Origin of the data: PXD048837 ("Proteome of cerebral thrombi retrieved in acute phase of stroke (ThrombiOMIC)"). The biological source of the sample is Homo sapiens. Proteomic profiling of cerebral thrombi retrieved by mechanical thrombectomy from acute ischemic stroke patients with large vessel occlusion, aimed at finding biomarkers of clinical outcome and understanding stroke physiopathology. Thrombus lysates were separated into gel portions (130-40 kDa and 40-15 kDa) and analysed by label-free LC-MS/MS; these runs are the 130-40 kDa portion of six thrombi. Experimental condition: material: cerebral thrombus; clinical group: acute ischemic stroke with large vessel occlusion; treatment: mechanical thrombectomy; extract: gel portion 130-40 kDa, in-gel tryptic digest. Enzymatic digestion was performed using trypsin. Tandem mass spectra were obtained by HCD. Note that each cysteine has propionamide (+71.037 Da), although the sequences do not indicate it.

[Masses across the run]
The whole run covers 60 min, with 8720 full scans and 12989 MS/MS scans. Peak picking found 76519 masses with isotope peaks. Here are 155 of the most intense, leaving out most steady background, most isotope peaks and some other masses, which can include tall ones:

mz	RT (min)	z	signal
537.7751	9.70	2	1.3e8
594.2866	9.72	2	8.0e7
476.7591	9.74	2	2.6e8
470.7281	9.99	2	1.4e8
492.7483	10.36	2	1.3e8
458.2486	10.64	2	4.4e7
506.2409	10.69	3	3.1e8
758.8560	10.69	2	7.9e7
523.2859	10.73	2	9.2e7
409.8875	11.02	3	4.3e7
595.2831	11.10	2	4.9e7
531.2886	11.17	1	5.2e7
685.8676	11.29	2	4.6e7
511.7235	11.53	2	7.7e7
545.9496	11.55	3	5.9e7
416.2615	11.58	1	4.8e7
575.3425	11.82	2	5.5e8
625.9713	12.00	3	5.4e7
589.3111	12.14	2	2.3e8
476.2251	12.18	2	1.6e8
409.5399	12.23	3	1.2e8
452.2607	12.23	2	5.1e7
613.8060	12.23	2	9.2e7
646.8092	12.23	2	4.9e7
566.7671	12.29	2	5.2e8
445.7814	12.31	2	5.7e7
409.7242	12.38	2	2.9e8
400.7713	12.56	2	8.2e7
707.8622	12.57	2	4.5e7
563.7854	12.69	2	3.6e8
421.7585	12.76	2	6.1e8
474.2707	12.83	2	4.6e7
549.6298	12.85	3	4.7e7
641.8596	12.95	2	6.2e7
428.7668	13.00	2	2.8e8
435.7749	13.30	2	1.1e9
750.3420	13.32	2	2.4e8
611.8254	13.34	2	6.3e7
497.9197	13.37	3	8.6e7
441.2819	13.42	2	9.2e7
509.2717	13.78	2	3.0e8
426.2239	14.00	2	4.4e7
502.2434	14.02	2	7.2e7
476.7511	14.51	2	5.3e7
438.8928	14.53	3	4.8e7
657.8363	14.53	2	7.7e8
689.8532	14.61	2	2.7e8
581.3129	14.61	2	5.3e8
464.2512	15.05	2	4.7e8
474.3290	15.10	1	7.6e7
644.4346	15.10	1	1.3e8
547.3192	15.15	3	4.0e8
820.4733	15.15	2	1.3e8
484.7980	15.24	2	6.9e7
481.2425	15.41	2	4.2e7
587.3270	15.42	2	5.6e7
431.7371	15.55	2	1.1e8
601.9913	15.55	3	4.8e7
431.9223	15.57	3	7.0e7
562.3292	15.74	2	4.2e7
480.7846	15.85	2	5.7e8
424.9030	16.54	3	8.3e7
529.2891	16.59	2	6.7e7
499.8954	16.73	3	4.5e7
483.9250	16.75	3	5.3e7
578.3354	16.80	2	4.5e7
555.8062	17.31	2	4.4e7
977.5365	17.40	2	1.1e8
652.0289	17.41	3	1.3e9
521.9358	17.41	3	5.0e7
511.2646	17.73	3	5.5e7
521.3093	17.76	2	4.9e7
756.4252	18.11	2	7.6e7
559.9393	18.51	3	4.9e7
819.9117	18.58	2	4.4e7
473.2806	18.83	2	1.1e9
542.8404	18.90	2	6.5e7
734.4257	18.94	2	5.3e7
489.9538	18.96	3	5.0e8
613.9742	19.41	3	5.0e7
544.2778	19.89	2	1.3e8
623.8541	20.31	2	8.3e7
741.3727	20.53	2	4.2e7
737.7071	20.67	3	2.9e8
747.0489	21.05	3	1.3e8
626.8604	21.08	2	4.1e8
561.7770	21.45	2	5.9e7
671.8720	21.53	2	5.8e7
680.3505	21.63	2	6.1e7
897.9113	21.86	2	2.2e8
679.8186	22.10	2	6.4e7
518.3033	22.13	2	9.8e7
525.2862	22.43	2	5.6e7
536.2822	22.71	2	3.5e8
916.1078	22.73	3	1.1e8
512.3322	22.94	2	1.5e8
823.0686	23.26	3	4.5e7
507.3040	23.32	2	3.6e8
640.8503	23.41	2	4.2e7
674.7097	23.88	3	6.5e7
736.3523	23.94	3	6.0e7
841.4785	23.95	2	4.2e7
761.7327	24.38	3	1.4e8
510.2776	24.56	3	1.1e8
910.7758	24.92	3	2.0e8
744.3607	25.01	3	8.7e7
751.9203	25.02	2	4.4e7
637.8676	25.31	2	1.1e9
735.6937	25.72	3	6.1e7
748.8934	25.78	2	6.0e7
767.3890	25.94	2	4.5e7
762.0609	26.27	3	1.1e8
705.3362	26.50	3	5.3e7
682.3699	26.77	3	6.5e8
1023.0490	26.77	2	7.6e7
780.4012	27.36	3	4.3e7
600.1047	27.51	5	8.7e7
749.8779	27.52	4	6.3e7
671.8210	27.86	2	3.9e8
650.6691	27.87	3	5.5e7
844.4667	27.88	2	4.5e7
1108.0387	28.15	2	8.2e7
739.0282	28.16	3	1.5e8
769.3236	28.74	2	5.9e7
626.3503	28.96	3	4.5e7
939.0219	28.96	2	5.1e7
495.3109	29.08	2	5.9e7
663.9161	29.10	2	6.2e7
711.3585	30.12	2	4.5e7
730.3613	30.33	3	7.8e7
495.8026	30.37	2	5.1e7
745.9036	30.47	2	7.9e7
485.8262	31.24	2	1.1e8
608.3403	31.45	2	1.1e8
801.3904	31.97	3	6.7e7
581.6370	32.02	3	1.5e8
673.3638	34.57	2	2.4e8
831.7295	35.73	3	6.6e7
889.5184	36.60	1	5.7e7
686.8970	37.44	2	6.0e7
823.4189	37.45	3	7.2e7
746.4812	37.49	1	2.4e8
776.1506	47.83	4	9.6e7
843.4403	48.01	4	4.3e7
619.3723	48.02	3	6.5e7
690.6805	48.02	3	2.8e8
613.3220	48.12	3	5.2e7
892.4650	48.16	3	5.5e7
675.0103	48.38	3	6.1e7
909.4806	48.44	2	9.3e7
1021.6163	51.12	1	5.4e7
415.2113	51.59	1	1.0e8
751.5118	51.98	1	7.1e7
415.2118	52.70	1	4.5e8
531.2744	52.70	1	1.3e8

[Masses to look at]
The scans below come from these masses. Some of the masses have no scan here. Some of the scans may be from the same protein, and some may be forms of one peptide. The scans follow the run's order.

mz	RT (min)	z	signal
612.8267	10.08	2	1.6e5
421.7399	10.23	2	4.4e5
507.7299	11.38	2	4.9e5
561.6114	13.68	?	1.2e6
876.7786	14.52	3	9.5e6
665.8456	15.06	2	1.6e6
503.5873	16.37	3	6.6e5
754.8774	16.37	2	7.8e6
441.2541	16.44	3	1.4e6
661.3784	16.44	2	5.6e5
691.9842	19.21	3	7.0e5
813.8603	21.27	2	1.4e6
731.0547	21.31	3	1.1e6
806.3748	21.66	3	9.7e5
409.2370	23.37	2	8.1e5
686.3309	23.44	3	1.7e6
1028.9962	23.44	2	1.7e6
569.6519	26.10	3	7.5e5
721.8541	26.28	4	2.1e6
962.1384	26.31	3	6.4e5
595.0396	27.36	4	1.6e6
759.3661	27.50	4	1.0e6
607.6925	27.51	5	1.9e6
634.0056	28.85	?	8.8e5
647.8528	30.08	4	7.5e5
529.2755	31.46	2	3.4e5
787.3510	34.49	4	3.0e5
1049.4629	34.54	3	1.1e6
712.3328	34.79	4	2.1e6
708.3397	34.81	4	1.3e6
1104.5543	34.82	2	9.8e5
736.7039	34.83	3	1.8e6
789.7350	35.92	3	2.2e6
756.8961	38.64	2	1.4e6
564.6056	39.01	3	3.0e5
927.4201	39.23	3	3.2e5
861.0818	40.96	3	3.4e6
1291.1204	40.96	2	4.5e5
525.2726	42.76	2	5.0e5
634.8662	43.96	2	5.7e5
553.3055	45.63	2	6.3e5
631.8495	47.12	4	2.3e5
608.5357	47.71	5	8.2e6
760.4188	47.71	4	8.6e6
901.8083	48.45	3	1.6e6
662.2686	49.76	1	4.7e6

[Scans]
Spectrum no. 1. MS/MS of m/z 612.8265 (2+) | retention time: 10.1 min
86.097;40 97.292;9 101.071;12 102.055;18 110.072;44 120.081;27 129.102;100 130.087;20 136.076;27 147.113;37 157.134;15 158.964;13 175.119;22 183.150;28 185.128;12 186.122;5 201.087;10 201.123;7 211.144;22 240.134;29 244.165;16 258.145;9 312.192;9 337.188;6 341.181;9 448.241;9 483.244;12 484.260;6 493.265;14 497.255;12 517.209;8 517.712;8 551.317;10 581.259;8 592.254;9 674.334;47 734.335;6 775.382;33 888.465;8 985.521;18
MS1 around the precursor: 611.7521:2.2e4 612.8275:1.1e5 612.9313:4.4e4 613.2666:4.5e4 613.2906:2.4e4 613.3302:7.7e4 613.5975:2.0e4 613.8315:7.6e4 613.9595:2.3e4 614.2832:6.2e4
Leading candidate: (pyro)-QKPITPETAEK, probability 99%
Annotated peaks: 147.113 -> y1+, 448.241 -> y4+, 674.334 -> y6+, 775.382 -> y7+, 888.465 -> y8+, 985.521 -> y9+, 493.265 -> y9++, 240.134 -> b2+, 337.188 -> b3+, 551.317 -> b5+, 129.102 -> y1-H2O+, 130.087 -> y1-NH3+, 258.145 -> y2-H2O+, 484.260 -> y9-H2O++, 312.192 -> int. PIT, 86.097 -> Imm-L/I, 101.071 -> Imm-Q, 102.055 -> Imm-E

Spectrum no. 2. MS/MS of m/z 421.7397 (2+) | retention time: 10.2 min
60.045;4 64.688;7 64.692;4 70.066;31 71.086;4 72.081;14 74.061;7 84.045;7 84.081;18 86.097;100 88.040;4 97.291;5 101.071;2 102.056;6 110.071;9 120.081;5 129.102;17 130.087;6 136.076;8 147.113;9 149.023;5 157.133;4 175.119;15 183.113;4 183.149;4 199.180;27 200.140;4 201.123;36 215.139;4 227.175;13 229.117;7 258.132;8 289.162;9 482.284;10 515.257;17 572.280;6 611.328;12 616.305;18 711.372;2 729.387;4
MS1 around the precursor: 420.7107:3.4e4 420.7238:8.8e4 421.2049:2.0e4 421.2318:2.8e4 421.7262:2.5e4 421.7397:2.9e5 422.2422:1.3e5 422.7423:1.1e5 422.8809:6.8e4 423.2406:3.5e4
Leading candidate: ILTPENR, probability 99%
Annotated peaks: 175.119 -> y1+, 289.162 -> y2+, 515.257 -> y4+, 258.132 -> y4++, 616.305 -> y5+, 729.387 -> y6+, 227.175 -> b2+, 711.372 -> y6-H2O+, 199.180 -> a2+, 215.139 -> int. LT, 70.066 -> Imm-P, 74.061 -> Imm-T, 84.045 -> Imm-E-H2O, 86.097 -> Imm-L/I, 102.056 -> Imm-E

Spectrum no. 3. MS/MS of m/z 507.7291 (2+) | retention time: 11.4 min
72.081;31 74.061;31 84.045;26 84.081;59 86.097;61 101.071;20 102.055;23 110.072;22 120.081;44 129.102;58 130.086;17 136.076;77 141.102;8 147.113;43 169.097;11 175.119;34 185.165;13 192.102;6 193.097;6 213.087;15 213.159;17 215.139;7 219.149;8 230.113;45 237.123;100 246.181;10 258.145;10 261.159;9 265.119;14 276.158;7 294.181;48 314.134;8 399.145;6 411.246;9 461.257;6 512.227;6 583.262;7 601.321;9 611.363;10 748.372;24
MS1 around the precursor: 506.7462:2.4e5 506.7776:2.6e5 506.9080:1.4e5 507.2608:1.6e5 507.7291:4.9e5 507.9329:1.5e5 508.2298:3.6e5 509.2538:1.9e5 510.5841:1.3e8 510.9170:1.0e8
Leading candidate: SCHLAMAPN, probability 65%; alternatively another sequence or form, probability 35%
Annotated peaks: 230.113 -> y2+, 399.145 -> b3+, 512.227 -> b4+, 583.262 -> b5+, 213.087 -> y2-NH3+, 86.097 -> Imm-L/I, 110.072 -> Imm-H

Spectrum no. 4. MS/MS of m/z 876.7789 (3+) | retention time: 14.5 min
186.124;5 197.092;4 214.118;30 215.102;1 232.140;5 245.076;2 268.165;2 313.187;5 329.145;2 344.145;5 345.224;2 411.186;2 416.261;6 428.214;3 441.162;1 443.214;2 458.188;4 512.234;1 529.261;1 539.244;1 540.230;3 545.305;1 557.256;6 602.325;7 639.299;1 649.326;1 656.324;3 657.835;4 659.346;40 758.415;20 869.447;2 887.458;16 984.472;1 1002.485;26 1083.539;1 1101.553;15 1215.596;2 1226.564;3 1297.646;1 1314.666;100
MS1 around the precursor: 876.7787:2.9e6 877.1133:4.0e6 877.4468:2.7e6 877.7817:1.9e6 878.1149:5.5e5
Leading candidate: unassigned

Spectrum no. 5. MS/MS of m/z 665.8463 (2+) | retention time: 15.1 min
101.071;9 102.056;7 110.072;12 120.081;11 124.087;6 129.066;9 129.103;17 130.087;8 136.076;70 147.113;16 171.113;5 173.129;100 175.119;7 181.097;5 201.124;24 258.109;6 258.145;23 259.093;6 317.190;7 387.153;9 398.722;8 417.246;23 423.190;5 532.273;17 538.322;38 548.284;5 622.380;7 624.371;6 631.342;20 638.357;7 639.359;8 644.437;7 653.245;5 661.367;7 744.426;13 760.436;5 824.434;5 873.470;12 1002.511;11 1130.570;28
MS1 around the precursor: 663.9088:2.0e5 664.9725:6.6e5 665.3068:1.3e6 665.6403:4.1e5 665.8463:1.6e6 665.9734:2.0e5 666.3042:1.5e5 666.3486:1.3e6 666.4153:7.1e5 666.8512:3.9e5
Leading candidate: SIGAEEIVDGNVK, probability 99%
Annotated peaks: 147.113 -> y1+, 417.246 -> y4+, 532.273 -> y5+, 631.342 -> y6+, 744.426 -> y7+, 873.470 -> y8+, 1002.511 -> y9+, 1130.570 -> y11+, 201.124 -> b2+, 258.145 -> b3+, 129.103 -> y1-H2O+, 130.087 -> y1-NH3+, 173.129 -> a2+, 101.071 -> int. GA-CO, 129.066 -> int. GA, 171.113 -> int. IG, 258.109 -> int. GAE, 259.093 -> int. EE, 387.153 -> int. GAEE, 102.056 -> Imm-E

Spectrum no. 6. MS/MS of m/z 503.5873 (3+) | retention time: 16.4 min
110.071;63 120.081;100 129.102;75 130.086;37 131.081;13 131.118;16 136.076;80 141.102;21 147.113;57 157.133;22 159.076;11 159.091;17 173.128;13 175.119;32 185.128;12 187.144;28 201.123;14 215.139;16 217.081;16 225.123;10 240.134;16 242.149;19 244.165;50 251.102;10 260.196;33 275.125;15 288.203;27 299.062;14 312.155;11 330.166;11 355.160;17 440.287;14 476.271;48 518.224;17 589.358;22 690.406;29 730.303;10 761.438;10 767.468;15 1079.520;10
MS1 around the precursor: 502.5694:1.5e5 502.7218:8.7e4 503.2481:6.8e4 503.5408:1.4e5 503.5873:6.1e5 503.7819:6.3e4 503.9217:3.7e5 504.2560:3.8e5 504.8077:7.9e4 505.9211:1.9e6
Leading candidate: (pyro)-QKDYETATLSEIK, probability 99%
Annotated peaks: 147.113 -> y1+, 260.196 -> y2+, 476.271 -> y4+, 589.358 -> y5+, 690.406 -> y6+, 761.438 -> y7+, 240.134 -> b2+, 355.160 -> b3+, 518.224 -> b4+, 129.102 -> y1-H2O+, 130.086 -> y1-NH3+, 251.102 -> b4-NH3++, 730.303 -> b6-H2O+, 312.155 -> int. LSE-H2O, 330.166 -> int. LSE, 136.076 -> Imm-Y

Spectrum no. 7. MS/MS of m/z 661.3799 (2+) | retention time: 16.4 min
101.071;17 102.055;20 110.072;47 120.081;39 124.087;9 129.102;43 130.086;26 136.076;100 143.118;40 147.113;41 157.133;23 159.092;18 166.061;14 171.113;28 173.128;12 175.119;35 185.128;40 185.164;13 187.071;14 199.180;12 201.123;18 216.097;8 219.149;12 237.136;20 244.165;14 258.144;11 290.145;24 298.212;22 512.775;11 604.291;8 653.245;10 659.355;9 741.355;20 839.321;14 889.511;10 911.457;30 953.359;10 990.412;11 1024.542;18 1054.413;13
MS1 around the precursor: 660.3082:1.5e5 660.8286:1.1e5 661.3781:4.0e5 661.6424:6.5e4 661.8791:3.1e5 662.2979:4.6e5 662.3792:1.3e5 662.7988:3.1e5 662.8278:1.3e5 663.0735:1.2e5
Leading candidate: LAILGIHNEVS(fo)K, probability 85%; alternatively another sequence or form, probability 15%
Annotated peaks: 147.113 -> y1+, 604.291 -> y5+, 741.355 -> y6+, 911.457 -> y8+, 1024.542 -> y9+, 512.775 -> y9++, 185.128 -> b2+, 298.212 -> b3+, 129.102 -> y1-H2O+, 130.086 -> y1-NH3+, 157.133 -> a2+, 102.055 -> Imm-E, 110.072 -> Imm-H

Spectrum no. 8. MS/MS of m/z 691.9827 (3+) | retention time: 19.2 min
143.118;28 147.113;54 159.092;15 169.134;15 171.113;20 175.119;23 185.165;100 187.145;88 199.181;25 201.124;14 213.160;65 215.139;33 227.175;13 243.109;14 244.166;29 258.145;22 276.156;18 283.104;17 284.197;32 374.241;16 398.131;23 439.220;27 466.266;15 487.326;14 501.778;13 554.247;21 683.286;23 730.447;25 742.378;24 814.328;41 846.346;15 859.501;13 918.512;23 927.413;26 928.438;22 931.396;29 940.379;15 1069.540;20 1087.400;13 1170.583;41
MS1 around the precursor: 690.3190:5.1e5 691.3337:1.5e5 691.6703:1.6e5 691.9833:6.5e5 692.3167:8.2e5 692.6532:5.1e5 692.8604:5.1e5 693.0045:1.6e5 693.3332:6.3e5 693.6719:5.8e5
Leading candidate: VLAVNQENEQLMEDYEK with a sodium ion in place of a proton (+21.982 Da) (unlocalised), probability 90%
Annotated peaks: 147.113 -> y1+, 276.156 -> y2+, 439.220 -> y3+, 554.247 -> y4+, 683.286 -> y5+, 814.328 -> y6+, 927.413 -> y7+, 846.346 -> y13++, 931.396 -> y15++, 213.160 -> b2+, 284.197 -> b3+, 258.145 -> y2-H2O+, 185.165 -> a2+, 143.118 -> int. AV-CO, 171.113 -> int. AV, 243.109 -> int. NQ

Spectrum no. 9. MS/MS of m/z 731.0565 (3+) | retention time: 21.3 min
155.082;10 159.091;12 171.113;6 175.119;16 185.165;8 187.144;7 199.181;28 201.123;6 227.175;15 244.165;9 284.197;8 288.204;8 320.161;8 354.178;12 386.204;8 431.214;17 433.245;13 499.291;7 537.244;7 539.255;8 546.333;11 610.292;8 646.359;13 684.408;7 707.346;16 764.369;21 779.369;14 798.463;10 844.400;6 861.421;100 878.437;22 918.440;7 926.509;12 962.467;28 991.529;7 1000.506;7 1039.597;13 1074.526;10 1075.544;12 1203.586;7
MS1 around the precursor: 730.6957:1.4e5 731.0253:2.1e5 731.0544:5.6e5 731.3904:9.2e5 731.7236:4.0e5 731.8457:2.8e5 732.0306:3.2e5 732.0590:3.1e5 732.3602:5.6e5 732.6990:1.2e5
Leading candidate: IIGYVISNQQITPGPAYSNR, probability 99%
Annotated peaks: 175.119 -> y1+, 539.255 -> y4+, 610.292 -> y5+, 707.346 -> y6+, 354.178 -> y6++, 764.369 -> y7+, 861.421 -> y8+, 431.214 -> y8++, 962.467 -> y9+, 1075.544 -> y10+, 227.175 -> b2+, 284.197 -> b3+, 546.333 -> b5+, 844.400 -> y8-NH3+, 199.181 -> a2+, 155.082 -> int. PG, 171.113 -> int. IG, 201.123 -> int. IS, 320.161 -> int. GYV, 433.245 -> int. IGYV

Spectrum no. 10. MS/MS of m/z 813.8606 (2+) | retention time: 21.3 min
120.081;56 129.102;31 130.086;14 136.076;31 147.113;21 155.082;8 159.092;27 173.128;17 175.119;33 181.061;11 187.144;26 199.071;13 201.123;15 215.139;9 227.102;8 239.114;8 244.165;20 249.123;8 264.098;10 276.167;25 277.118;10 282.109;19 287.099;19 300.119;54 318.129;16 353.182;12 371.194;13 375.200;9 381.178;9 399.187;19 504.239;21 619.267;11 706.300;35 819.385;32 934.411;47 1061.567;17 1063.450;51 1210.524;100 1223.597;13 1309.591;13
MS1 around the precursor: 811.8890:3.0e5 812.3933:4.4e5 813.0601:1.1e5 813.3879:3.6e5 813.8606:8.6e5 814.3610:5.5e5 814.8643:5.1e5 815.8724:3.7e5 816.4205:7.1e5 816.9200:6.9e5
Leading candidate: ESTVFEDLSDEAER, probability 99%
Annotated peaks: 175.119 -> y1+, 375.200 -> y3+, 504.239 -> y4+, 619.267 -> y5+, 706.300 -> y6+, 819.385 -> y7+, 934.411 -> y8+, 1063.450 -> y9+, 1210.524 -> y10+, 1309.591 -> y11+, 318.129 -> b3+, 199.071 -> b2-H2O+, 300.119 -> b3-H2O+, 399.187 -> b4-H2O+, 173.128 -> int. TV-CO, 201.123 -> int. TV, 249.123 -> int. FE-CO, 277.118 -> int. FE, 120.081 -> Imm-F

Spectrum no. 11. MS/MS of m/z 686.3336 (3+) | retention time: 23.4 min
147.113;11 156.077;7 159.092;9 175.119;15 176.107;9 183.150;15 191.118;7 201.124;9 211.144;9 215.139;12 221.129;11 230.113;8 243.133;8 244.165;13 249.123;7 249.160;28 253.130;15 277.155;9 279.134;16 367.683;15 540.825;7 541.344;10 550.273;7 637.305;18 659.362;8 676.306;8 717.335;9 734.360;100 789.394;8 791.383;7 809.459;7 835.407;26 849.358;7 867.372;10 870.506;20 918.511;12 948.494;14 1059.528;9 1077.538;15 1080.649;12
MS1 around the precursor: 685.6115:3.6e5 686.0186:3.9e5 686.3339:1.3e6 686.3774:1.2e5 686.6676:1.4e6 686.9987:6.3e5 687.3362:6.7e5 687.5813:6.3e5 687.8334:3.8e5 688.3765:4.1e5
Leading candidate: LYSSSDDVIELTPSNFNR, probability 99%
Annotated peaks: 175.119 -> y1+, 550.273 -> y4+, 637.305 -> y5+, 734.360 -> y6+, 367.683 -> y6++, 835.407 -> y7+, 948.494 -> y8+, 1077.538 -> y9+, 277.155 -> b2+, 867.372 -> b8+, 717.335 -> y6-NH3+, 1059.528 -> y9-H2O+, 849.358 -> b8-H2O+, 249.160 -> a2+, 215.139 -> int. LT, 243.133 -> int. IE

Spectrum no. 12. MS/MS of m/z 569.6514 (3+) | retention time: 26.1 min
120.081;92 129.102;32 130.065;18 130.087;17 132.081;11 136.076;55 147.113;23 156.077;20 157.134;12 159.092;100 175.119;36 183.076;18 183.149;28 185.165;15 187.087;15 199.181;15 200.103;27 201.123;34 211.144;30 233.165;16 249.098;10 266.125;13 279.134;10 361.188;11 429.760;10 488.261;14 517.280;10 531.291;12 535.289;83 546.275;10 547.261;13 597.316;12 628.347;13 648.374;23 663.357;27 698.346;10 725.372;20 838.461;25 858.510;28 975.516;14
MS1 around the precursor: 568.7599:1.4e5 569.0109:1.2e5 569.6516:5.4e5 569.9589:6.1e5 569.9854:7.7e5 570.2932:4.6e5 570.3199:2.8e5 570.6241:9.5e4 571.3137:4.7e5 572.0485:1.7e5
Leading candidate: QHQLGVWPLLPGSFK, probability 90%
Annotated peaks: 147.113 -> y1+, 535.289 -> y5+, 648.374 -> y6+, 858.510 -> y8+, 429.760 -> y8++, 266.125 -> b2+, 663.357 -> b6+, 129.102 -> y1-H2O+, 130.087 -> y1-NH3+, 517.280 -> y5-H2O+, 249.098 -> b2-NH3+, 546.275 -> b5-H2O+, 547.261 -> b5-NH3+, 183.149 -> int. PL-CO, 211.144 -> int. PL, 120.081 -> Imm-F, 159.092 -> Imm-W
Apparently also in the isolation window: AQLADSFHLQQFFR, charge 3, m/z 569.96; its peaks: 175.119 -> y1+, 200.103 -> b2+, 597.316 -> y4+, 725.372 -> y5+, 838.461 -> y6+, 975.516 -> y7+

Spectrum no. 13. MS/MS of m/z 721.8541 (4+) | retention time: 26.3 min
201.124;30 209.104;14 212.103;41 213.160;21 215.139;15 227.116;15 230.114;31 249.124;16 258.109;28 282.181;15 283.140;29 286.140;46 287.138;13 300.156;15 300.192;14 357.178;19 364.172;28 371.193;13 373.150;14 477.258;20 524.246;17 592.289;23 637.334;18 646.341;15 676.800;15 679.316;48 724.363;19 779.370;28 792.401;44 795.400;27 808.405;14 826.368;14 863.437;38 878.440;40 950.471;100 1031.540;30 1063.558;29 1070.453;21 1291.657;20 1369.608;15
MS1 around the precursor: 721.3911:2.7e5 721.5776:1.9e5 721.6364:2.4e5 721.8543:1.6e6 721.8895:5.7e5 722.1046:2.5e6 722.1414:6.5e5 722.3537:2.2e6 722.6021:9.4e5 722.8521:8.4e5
Leading candidate: VADALTNAVAHVDDM(ox)PNALSALSDLHAH, probability 85%; alternatively another sequence or form, probability 15%
Annotated peaks: 227.116 -> y2+, 364.172 -> y3+, 477.258 -> y4+, 592.289 -> y5+, 679.316 -> y6+, 792.401 -> y7+, 863.437 -> y8+, 950.471 -> y9+, 286.140 -> b3+, 357.178 -> b4+, 1063.558 -> b11+, 209.104 -> y2-H2O+, 201.124 -> int. LS, 212.103 -> int. PN, 215.139 -> int. LT, 258.109 -> int. ADA, 283.140 -> int. PNA, 287.138 -> int. TNA, 300.156 -> int. DAL, 371.193 -> int. ADAL

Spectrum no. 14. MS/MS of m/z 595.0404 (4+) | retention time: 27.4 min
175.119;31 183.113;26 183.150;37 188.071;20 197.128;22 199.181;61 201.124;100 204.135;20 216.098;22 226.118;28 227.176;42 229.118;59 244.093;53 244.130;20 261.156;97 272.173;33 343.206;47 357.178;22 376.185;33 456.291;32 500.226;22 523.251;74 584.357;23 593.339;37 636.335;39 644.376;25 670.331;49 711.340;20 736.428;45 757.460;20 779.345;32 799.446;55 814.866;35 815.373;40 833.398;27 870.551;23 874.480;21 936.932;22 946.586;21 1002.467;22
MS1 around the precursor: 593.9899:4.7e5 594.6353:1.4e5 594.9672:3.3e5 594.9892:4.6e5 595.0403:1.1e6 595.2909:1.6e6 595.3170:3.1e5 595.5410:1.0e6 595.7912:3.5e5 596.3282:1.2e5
Leading candidate: IDQLEGDHQLIQEALIFDNK + a calcium ion in place of two protons (+37.947 Da) (site open), probability 40%; alternatively another sequence or form, probability 60%
Annotated peaks: 261.156 -> y2+, 376.185 -> y3+, 523.251 -> y4+, 636.335 -> y5+, 229.118 -> b2+, 357.178 -> b3+, 779.345 -> b13++, 814.866 -> b14++, 244.130 -> y2-NH3+, 1002.467 -> y17-NH3++, 201.124 -> a2+, 815.373 -> b14++ isotope

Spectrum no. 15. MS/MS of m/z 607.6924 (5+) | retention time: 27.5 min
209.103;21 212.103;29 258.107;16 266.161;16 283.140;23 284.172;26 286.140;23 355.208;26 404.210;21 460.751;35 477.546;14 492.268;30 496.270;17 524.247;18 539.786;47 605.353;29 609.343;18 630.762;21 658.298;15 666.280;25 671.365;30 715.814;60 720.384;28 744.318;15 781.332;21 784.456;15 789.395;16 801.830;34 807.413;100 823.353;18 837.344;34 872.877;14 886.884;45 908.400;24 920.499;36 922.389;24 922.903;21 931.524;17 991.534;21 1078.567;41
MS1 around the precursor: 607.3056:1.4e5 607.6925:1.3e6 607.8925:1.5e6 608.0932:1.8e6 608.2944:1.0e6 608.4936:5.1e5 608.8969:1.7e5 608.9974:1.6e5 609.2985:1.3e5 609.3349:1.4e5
Leading candidate: VADALTNAVAHVDDMPNALSALSDLHAHK plus a calcium ion in place of two protons (+37.947 Da), site not determined, probability 90%
Annotated peaks: 284.172 -> y2+, 355.208 -> y3+, 492.268 -> y4+, 605.353 -> y5+, 720.384 -> y6+, 807.413 -> y7+, 404.210 -> y7++, 920.499 -> y8+, 460.751 -> y8++, 991.534 -> y9+, 496.270 -> y9++, 1078.567 -> y10+, 539.786 -> y10++, 286.140 -> b3+, 715.814 -> b14++, 781.332 -> b15++, 886.884 -> b17++, 266.161 -> y2-H2O+, 789.395 -> y7-H2O+, 209.103 -> int. AH, 212.103 -> int. PN, 258.107 -> int. ADA, 283.140 -> int. PNA

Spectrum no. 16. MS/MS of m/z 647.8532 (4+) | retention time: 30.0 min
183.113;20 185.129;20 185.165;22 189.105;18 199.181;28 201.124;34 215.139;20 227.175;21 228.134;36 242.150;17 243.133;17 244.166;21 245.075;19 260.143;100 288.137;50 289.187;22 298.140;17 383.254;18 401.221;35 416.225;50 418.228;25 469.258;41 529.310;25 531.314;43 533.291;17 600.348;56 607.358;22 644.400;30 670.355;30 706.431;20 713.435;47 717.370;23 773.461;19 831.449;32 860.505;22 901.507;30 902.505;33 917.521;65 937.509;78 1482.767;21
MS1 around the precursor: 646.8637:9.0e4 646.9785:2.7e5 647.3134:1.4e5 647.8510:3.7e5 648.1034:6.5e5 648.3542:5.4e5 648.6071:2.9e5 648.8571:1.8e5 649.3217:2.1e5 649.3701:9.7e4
Leading candidate: CLLVTLAAHLPAEFTPAVHASLDK, probability 90%
Annotated peaks: 533.291 -> y5+, 670.355 -> y6+, 937.509 -> y9+, 469.258 -> y9++, 1482.767 -> y14+, 288.137 -> b2+, 401.221 -> b3+, 260.143 -> a2+, 298.140 -> int. PAE

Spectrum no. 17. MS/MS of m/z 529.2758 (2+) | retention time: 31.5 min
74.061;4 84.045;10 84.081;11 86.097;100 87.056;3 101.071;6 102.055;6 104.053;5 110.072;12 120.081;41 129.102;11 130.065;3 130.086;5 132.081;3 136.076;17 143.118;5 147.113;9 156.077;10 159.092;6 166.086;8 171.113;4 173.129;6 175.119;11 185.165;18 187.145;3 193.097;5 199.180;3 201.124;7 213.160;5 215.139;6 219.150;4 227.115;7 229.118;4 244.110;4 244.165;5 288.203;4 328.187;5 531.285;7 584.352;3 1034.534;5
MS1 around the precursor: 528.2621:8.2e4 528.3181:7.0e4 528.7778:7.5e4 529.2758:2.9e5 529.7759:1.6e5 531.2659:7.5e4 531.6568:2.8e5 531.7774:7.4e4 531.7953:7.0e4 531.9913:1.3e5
Leading candidate: unassigned

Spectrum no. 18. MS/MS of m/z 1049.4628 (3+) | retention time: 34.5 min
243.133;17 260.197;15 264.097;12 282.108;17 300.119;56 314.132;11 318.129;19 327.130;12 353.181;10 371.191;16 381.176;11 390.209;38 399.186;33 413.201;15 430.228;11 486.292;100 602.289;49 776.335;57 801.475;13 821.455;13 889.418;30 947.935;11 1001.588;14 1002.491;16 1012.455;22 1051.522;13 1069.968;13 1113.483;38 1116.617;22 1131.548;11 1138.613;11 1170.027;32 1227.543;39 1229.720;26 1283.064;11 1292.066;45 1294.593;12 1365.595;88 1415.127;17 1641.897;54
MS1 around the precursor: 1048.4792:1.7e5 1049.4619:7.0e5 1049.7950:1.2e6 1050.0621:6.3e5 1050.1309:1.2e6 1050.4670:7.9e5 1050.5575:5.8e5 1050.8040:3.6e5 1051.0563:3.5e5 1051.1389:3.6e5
Leading candidate: ESTVFEDLSDEAERDEYELLCPDNTR, probability 99%
Annotated peaks: 390.209 -> y3+, 602.289 -> y5+, 776.335 -> y6+, 889.418 -> y7+, 1131.548 -> y9+, 947.935 -> y15++, 1012.455 -> y16++, 1069.968 -> y17++, 1113.483 -> y18++, 1170.027 -> y19++, 1227.543 -> y20++, 1292.066 -> y21++, 1365.595 -> y22++, 1415.127 -> y23++, 318.129 -> b3+, 1283.064 -> y21-H2O++, 300.119 -> b3-H2O+, 399.186 -> b4-H2O+, 243.133 -> int. EL, 327.130 -> int. PDN

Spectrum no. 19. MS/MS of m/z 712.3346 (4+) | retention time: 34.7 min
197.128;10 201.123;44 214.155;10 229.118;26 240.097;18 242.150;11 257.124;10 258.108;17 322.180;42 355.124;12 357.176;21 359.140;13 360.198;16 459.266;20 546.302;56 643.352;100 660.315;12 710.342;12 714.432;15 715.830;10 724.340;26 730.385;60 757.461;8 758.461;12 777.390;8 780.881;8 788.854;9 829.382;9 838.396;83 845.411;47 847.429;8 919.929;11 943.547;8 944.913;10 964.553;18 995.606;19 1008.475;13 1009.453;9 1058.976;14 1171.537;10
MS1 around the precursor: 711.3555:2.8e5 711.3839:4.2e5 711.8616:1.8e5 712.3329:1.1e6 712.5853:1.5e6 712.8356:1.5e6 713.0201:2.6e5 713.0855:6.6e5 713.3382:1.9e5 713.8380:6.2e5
Leading candidate: VEQIAAIAQELNELDYYDSPSVNAR plus a calcium ion in place of two protons (+37.947 Da), site not determined, probability 40%; alternatively another sequence or form, probability 60%
Annotated peaks: 360.198 -> y3+, 459.266 -> y4+, 546.302 -> y5+, 643.352 -> y6+, 322.180 -> y6++, 730.385 -> y7+, 845.411 -> y8+, 1008.475 -> y9+, 1171.537 -> y10+, 229.118 -> b2+, 357.176 -> b3+, 201.123 -> a2+, 214.155 -> int. QI-CO, 240.097 -> int. EQ-H2O, 242.150 -> int. QI, 258.108 -> int. EQ

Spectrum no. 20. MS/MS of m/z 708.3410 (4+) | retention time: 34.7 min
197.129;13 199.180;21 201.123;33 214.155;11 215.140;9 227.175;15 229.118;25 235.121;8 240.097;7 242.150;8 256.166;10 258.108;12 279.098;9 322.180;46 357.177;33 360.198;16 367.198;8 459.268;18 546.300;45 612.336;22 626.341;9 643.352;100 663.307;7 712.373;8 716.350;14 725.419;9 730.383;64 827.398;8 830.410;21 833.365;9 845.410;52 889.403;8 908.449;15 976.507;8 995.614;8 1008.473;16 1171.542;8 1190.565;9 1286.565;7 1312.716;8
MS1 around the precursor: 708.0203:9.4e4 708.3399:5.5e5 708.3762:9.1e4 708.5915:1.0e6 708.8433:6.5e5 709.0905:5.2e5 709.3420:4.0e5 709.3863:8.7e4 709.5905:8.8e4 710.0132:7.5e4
Leading candidate: VEQIAAIAQELNELDYYDSPSVNAR and a sodium ion in place of a proton (+21.982 Da), position not fixed by the fragments, probability 90%
Annotated peaks: 360.198 -> y3+, 459.268 -> y4+, 546.300 -> y5+, 643.352 -> y6+, 322.180 -> y6++, 730.383 -> y7+, 845.410 -> y8+, 1008.473 -> y9+, 1171.542 -> y10+, 1286.565 -> y11+, 229.118 -> b2+, 357.177 -> b3+, 612.336 -> b6+, 725.419 -> b7+, 712.373 -> y7-H2O+, 827.398 -> y8-H2O+, 201.123 -> a2+, 214.155 -> int. QI-CO, 240.097 -> int. EQ-H2O, 242.150 -> int. QI, 256.166 -> int. IAA, 258.108 -> int. EQ, 279.098 -> int. DY

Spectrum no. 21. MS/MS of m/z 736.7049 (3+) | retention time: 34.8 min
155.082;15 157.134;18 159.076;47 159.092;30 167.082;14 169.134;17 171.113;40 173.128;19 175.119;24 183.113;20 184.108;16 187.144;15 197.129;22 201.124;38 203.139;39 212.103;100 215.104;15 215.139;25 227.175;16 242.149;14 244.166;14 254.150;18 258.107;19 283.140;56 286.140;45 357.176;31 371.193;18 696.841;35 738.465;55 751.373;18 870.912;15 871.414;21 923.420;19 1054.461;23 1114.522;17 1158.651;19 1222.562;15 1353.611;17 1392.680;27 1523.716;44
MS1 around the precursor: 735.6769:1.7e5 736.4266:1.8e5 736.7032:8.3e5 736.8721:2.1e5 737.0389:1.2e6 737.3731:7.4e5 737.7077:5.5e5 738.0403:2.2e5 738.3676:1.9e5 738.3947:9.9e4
Leading candidate: VADALTNAVAHVDDMPNALSAL, probability 90%
Annotated peaks: 203.139 -> y2+, 171.113 -> b2+, 286.140 -> b3+, 357.176 -> b4+, 1392.680 -> b14+, 696.841 -> b14++, 1523.716 -> b15+, 242.149 -> int. AVA, 258.107 -> int. ADA, 283.140 -> int. PNA, 371.193 -> int. ADAL

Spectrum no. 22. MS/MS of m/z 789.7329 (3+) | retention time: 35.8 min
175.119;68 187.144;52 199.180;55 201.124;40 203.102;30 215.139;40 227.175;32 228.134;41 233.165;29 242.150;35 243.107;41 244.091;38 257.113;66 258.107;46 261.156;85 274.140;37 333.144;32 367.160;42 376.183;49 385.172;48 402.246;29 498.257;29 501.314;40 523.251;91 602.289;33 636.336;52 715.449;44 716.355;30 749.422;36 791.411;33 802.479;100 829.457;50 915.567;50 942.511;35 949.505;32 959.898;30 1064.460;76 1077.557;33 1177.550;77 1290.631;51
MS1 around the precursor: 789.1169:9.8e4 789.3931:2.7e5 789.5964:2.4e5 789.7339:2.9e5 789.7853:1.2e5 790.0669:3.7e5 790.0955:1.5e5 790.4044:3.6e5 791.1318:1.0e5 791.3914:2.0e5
Leading candidate: (fo)-IDQLEGDHQLIQEALIFDNK, probability 85%; alternatively another sequence or form, probability 15%
Annotated peaks: 261.156 -> y2+, 376.183 -> y3+, 523.251 -> y4+, 636.336 -> y5+, 749.422 -> y6+, 949.505 -> y8+, 1077.557 -> y9+, 257.113 -> b2+, 385.172 -> b3+, 498.257 -> b4+, 1064.460 -> b9+, 1177.550 -> b10+, 1290.631 -> b11+, 367.160 -> b3-H2O+, 199.180 -> int. LI-CO, 227.175 -> int. LI, 242.150 -> int. QL, 244.091 -> int. DQ, 258.107 -> int. QE

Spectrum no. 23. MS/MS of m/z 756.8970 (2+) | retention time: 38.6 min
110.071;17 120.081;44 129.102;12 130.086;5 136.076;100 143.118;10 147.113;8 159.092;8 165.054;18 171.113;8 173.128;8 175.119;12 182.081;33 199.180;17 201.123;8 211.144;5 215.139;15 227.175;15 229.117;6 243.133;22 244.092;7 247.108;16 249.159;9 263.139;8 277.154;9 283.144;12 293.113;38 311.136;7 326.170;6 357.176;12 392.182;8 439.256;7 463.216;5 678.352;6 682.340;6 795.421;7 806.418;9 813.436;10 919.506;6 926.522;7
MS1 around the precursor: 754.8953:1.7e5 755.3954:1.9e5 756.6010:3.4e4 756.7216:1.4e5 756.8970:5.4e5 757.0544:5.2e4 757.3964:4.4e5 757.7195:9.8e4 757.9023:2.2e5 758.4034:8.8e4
Leading candidate: LLETIDQLYLEY, probability 85%; alternatively another sequence or form, probability 15%
Annotated peaks: 182.081 -> y1+, 227.175 -> b2+, 813.436 -> b7+, 926.522 -> b8+, 293.113 -> y2-H2O+, 682.340 -> y5-H2O+, 439.256 -> b4-H2O+, 795.421 -> b7-H2O+, 199.180 -> a2+, 201.123 -> int. ID-CO, 215.139 -> int. TI, 229.117 -> int. ID, 243.133 -> int. LE, 244.092 -> int. DQ, 249.159 -> int. LY-CO, 277.154 -> int. LY, 357.176 -> int. IDQ, 136.076 -> Imm-Y

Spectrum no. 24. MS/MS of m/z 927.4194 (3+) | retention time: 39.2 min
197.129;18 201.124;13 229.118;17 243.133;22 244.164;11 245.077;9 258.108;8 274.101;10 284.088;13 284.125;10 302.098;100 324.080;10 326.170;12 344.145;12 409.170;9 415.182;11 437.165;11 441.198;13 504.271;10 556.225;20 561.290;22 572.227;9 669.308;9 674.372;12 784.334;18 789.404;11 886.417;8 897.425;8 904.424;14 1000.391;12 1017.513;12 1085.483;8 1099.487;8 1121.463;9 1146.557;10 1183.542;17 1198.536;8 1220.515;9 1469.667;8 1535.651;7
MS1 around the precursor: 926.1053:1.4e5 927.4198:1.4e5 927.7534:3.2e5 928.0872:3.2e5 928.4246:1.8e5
Leading candidate: DGELPVEDDIDLSDVELDDLGKDEL with a sodium ion in place of a proton (+21.982 Da) (unlocalised), probability 90%
Annotated peaks: 504.271 -> y4+, 561.290 -> y5+, 674.372 -> y6+, 789.404 -> y7+, 904.424 -> y8+, 1017.513 -> y9+, 1146.557 -> y10+, 1469.667 -> y13+, 1085.483 -> y19++, 1183.542 -> y21++, 302.098 -> b3+, 415.182 -> b4+, 1535.651 -> b14+, 243.133 -> y2-H2O+, 886.417 -> y8-H2O+, 897.425 -> y16-NH3++, 284.088 -> b3-H2O+, 274.101 -> a3+, 197.129 -> int. PV, 201.124 -> int. LS, 229.118 -> int. VE, 245.077 -> int. ED, 326.170 -> int. PVE, 344.145 -> int. VED, 441.198 -> int. PVED, 556.225 -> int. PVEDD, 669.308 -> int. PVEDDI

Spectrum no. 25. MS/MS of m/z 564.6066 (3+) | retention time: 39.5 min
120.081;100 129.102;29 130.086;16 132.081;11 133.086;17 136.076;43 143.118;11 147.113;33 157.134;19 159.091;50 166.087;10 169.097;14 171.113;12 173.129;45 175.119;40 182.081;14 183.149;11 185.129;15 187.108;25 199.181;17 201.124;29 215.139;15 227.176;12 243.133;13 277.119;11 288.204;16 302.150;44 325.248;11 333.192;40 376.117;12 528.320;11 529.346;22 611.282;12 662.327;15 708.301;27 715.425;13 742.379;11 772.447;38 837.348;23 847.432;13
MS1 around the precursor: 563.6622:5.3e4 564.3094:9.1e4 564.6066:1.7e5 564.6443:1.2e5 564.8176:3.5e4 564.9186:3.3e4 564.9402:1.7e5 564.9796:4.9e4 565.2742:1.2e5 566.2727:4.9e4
Leading candidate: MGPTELLIEMEDWK, probability 90%
Annotated peaks: 147.113 -> y1+, 333.192 -> y2+, 708.301 -> y5+, 837.348 -> y6+, 742.379 -> b7+, 129.102 -> y1-H2O+, 130.086 -> y1-NH3+, 611.282 -> b6-H2O+, 376.117 -> int. MED, 159.091 -> Imm-W

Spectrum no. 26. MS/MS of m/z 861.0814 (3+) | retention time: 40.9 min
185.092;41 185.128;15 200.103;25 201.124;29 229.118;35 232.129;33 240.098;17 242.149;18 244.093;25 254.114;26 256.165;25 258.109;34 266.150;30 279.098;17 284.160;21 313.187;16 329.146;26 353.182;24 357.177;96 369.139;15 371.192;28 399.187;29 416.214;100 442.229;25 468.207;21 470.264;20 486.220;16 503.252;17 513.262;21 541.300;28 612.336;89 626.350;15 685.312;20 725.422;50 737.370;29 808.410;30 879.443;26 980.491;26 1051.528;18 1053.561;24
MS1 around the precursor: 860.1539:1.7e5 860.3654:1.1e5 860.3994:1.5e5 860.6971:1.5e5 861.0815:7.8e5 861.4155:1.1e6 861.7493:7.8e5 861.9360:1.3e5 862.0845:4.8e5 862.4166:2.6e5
Against scan 20, the neutral mass is about 249.11 Da lighter. Recurring here: that scan's b2+, b3+, b6+ and b7+.
Leading candidate: VEQIAAIAQELNELDYYDSPSVN, probability 90%
Annotated peaks: 232.129 -> y2+, 416.214 -> y4+, 503.252 -> y5+, 229.118 -> b2+, 357.177 -> b3+, 470.264 -> b4+, 541.300 -> b5+, 612.336 -> b6+, 725.422 -> b7+, 1053.561 -> b10+, 399.187 -> y4-NH3+, 486.220 -> y5-NH3+, 201.124 -> a2+, 185.092 -> int. SP, 185.128 -> int. IA, 200.103 -> int. AQ, 240.098 -> int. EQ-H2O, 242.149 -> int. QI, 244.093 -> int. NE, 256.165 -> int. IAA, 258.109 -> int. EQ, 266.150 -> int. PSV-H2O, 279.098 -> int. DY, 284.160 -> int. PSV, 313.187 -> int. QIA, 329.146 -> int. AQE, 353.182 -> int. EQI-H2O, 371.192 -> int. EQI, 442.229 -> int. EQIA

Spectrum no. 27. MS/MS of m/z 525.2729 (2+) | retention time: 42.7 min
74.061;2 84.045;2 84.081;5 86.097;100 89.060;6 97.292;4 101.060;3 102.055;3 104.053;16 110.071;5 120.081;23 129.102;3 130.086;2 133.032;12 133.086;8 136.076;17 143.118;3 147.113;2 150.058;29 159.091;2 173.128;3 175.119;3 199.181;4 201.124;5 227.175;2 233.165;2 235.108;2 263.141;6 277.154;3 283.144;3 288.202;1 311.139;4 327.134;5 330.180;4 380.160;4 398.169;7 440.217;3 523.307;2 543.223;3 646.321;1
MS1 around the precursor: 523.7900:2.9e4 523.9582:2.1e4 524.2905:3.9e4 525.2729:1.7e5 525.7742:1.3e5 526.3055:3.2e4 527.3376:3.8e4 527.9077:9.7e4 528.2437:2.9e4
Leading candidate: unassigned

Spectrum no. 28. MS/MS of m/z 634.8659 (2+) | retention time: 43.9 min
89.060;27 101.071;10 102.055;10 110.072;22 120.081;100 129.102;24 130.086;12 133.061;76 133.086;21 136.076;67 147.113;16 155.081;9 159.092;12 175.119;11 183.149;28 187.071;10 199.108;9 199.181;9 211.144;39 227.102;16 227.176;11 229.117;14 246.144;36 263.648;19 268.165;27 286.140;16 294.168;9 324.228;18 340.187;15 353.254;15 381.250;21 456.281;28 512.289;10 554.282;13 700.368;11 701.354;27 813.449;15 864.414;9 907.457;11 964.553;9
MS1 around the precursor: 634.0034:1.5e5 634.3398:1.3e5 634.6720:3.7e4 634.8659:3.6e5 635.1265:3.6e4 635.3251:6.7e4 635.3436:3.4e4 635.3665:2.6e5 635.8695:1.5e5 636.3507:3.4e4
Leading candidate: EGVFPGLIPILN, probability 98%
Annotated peaks: 133.061 -> y1+, 246.144 -> y2+, 456.281 -> y4+, 187.071 -> b2+, 286.140 -> b3+, 700.368 -> b7+, 813.449 -> b8+, 229.117 -> y2-NH3+, 102.055 -> a1+, 268.165 -> int. PGL, 324.228 -> int. LIP, 381.250 -> int. PGLI, 120.081 -> Imm-F

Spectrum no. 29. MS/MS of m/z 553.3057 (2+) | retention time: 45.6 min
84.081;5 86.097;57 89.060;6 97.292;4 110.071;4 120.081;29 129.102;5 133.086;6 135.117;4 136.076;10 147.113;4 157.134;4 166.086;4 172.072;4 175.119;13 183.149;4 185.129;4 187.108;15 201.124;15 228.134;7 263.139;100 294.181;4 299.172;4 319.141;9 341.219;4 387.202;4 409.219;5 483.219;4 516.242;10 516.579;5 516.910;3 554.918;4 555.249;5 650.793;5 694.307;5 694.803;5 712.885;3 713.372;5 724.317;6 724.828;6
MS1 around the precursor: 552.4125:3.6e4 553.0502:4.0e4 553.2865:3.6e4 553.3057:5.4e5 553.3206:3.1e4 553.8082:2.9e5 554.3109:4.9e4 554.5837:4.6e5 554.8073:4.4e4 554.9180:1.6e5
Leading candidate: NGFLNLALPF, probability 30%; alternatively another sequence or form, probability 70%
Annotated peaks: 166.086 -> y1+, 263.139 -> y2+, 172.072 -> b2+, 319.141 -> b3+, 713.372 -> b7-NH3+, 157.134 -> int. LA-CO, 185.129 -> int. LA, 228.134 -> int. LN, 299.172 -> int. NLA, 341.219 -> int. LNL, 86.097 -> Imm-L/I, 120.081 -> Imm-F

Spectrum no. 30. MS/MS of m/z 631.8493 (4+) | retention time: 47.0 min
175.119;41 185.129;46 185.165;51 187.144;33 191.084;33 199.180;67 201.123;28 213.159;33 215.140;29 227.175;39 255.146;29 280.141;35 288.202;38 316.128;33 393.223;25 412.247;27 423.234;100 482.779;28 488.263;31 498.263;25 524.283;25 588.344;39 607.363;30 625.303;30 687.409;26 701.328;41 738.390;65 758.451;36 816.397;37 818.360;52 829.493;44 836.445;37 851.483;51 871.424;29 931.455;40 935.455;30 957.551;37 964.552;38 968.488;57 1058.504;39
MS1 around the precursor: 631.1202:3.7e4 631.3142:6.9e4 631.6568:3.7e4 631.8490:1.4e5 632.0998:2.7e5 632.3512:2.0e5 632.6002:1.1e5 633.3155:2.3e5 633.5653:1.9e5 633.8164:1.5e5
Leading candidate: LLSHCLLVTLAAHLPAEFTPAVH, probability 90%
Annotated peaks: 255.146 -> y2+, 423.234 -> y4+, 524.283 -> y5+, 871.424 -> y8+, 968.488 -> y9+, 227.175 -> b2+, 625.303 -> b5+, 738.390 -> b6+, 851.483 -> b7+, 199.180 -> a2+, 280.141 -> int. AAH, 393.223 -> int. LAAH

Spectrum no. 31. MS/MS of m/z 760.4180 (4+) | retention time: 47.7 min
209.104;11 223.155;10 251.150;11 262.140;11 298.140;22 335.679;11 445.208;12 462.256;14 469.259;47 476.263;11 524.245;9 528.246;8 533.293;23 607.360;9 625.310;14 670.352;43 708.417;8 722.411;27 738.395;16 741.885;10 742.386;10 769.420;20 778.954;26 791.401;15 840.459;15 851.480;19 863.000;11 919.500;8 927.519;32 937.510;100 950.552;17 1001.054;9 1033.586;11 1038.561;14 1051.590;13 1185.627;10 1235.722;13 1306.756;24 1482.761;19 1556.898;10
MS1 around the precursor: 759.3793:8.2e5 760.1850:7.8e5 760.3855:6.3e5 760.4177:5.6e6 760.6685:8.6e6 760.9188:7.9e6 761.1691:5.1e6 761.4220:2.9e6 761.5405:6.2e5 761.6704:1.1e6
Against scan 16, the neutral mass is about 450.26 Da heavier. Recurring here: scan 16's y5+, y6+, y9+, y9++ and y14+. Moved by the same mass: scan 16's b2+ to 738.395 (b6+ here), b3+ to 851.480 (b7+ here).
Leading candidate: LLSHCLLVTLAAHLPAEFTPAVHASLDK, probability 99%
Annotated peaks: 262.140 -> y2+, 462.256 -> y4+, 533.293 -> y5+, 670.352 -> y6+, 335.679 -> y6++, 769.420 -> y7+, 840.459 -> y8+, 937.510 -> y9+, 469.259 -> y9++, 1038.561 -> y10+, 1185.627 -> y11+, 1482.761 -> y14+, 741.885 -> y14++, 625.310 -> b5+, 738.395 -> b6+, 851.480 -> b7+, 950.552 -> b8+, 1051.590 -> b9+, 1235.722 -> b11+, 1306.756 -> b12+, 722.411 -> b13++, 1556.898 -> b14+, 778.954 -> b14++, 863.000 -> b16++, 927.519 -> b17++, 1001.054 -> b18++, 919.500 -> y9-H2O+, 1033.586 -> b9-H2O+, 209.104 -> int. AH, 223.155 -> int. HL-CO, 251.150 -> int. HL, 298.140 -> int. PAE, 445.208 -> int. PAEF, 476.263 -> int. PAVHA, 742.386 -> y14++ isotope

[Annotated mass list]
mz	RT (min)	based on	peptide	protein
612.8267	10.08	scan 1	(pyro)-QKPITPETAEK	CDC42
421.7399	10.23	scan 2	ILTPENR	EFEMP1 (or a close relative)
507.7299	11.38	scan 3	SCHLAMAPN (uncertain)	LTF, if the peptide is right
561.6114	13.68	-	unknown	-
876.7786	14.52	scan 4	unknown	-
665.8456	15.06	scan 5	SIGAEEIVDGNVK	ACTN1 (or a close relative)
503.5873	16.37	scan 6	(pyro)-QKDYETATLSEIK	ACTN1
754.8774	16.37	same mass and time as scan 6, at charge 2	(pyro)-QKDYETATLSEIK	ACTN1
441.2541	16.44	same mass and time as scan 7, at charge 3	LAILGIHNEVS(fo)K	ACTN1
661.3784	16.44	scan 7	LAILGIHNEVS(fo)K	ACTN1
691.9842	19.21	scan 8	VLAVNQENEQLMEDYEK with a sodium ion in place of a proton (+21.982 Da) (unlocalised)	ACTN1
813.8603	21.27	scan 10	ESTVFEDLSDEAER	LTF
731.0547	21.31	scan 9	IIGYVISNQQITPGPAYSNR	CEACAM8
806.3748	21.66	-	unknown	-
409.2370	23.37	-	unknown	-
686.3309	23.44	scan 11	LYSSSDDVIELTPSNFNR	PDIA6
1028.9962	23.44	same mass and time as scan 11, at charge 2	LYSSSDDVIELTPSNFNR	PDIA6
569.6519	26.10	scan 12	QHQLGVWPLLPGSFK	F5
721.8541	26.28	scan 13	VADALTNAVAHVDDM(ox)PNALSALSDLHAH	HBA1 (or a close relative)
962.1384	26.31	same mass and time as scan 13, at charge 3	VADALTNAVAHVDDM(ox)PNALSALSDLHAH	HBA1 (or a close relative)
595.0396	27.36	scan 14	IDQLEGDHQLIQEALIFDNK with a calcium ion in place of two protons (+37.947 Da); the site is not settled (only a guess)	ACTN1, if the peptide is right
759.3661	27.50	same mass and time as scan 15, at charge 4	VADALTNAVAHVDDMPNALSALSDLHAHK and a calcium ion in place of two protons (+37.947 Da), position not fixed by the fragments	HBA1 (or a close relative)
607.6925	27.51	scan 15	VADALTNAVAHVDDMPNALSALSDLHAHK and a calcium ion in place of two protons (+37.947 Da), position not fixed by the fragments	HBA1 (or a close relative)
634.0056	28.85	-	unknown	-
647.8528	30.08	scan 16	CLLVTLAAHLPAEFTPAVHASLDK	HBA1 (or a close relative)
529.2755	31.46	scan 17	unknown	-
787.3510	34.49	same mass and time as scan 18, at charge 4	ESTVFEDLSDEAERDEYELLCPDNTR	LTF
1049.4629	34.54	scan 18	ESTVFEDLSDEAERDEYELLCPDNTR	LTF
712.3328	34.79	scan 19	VEQIAAIAQELNELDYYDSPSVNAR with a calcium ion in place of two protons (+37.947 Da) (unlocalised) (only a guess)	ACTN1, if the peptide is right
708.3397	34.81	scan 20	VEQIAAIAQELNELDYYDSPSVNAR with a sodium ion in place of a proton (+21.982 Da); the site is not settled	ACTN1
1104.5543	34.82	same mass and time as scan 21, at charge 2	VADALTNAVAHVDDMPNALSAL	HBA1 (or a close relative)
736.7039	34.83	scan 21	VADALTNAVAHVDDMPNALSAL	HBA1 (or a close relative)
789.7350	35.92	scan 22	(fo)-IDQLEGDHQLIQEALIFDNK	ACTN1
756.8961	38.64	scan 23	LLETIDQLYLEY	ACTN1
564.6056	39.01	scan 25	MGPTELLIEMEDWK	FGB
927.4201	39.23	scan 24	DGELPVEDDIDLSDVELDDLGKDEL with a sodium ion in place of a proton (+21.982 Da) (unlocalised)	PDIA6
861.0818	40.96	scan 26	VEQIAAIAQELNELDYYDSPSVN	ACTN1
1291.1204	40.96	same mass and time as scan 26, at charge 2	VEQIAAIAQELNELDYYDSPSVN	ACTN1
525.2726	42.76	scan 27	unknown	-
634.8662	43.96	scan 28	EGVFPGLIPILN	GCLC
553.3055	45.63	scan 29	NGFLNLALPF (only a guess)	UBA1, if the peptide is right
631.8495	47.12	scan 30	LLSHCLLVTLAAHLPAEFTPAVH	HBA1 (or a close relative)
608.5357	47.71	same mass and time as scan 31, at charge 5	LLSHCLLVTLAAHLPAEFTPAVHASLDK	HBA1 (or a close relative)
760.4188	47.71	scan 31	LLSHCLLVTLAAHLPAEFTPAVHASLDK	HBA1 (or a close relative)
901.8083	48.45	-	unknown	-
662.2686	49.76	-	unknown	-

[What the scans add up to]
- Scans 5, 6, 7, 8, 20, 22, 23 and 26: 8 peptides of Alpha-actinin-1 (ACTN1, P12814). These scans cover residues 109-121, 265-281, 419-431, 451-475, 503-514, 566-577 and 685-704 of its 892 residues. 1 of the peptides could also come from a close relative. Scans 14 and 19 may belong here too.
- Scans 10 and 18: 2 peptides of Lactotransferrin (LTF, P02788). These scans cover residues 230-255 of its 710 residues. Scan 3 may belong here too.
- Scans 11 and 24: 2 peptides of Protein disulfide-isomerase A6 (PDIA6, Q15084). These scans cover residues 20-37 and 416-440 of its 440 residues.
- Scans 13, 15, 16, 21, 30 and 31: 6 peptides of Hemoglobin subunit alpha (HBA1, P69905). These scans cover residues 63-91 and 101-128 of its 142 residues.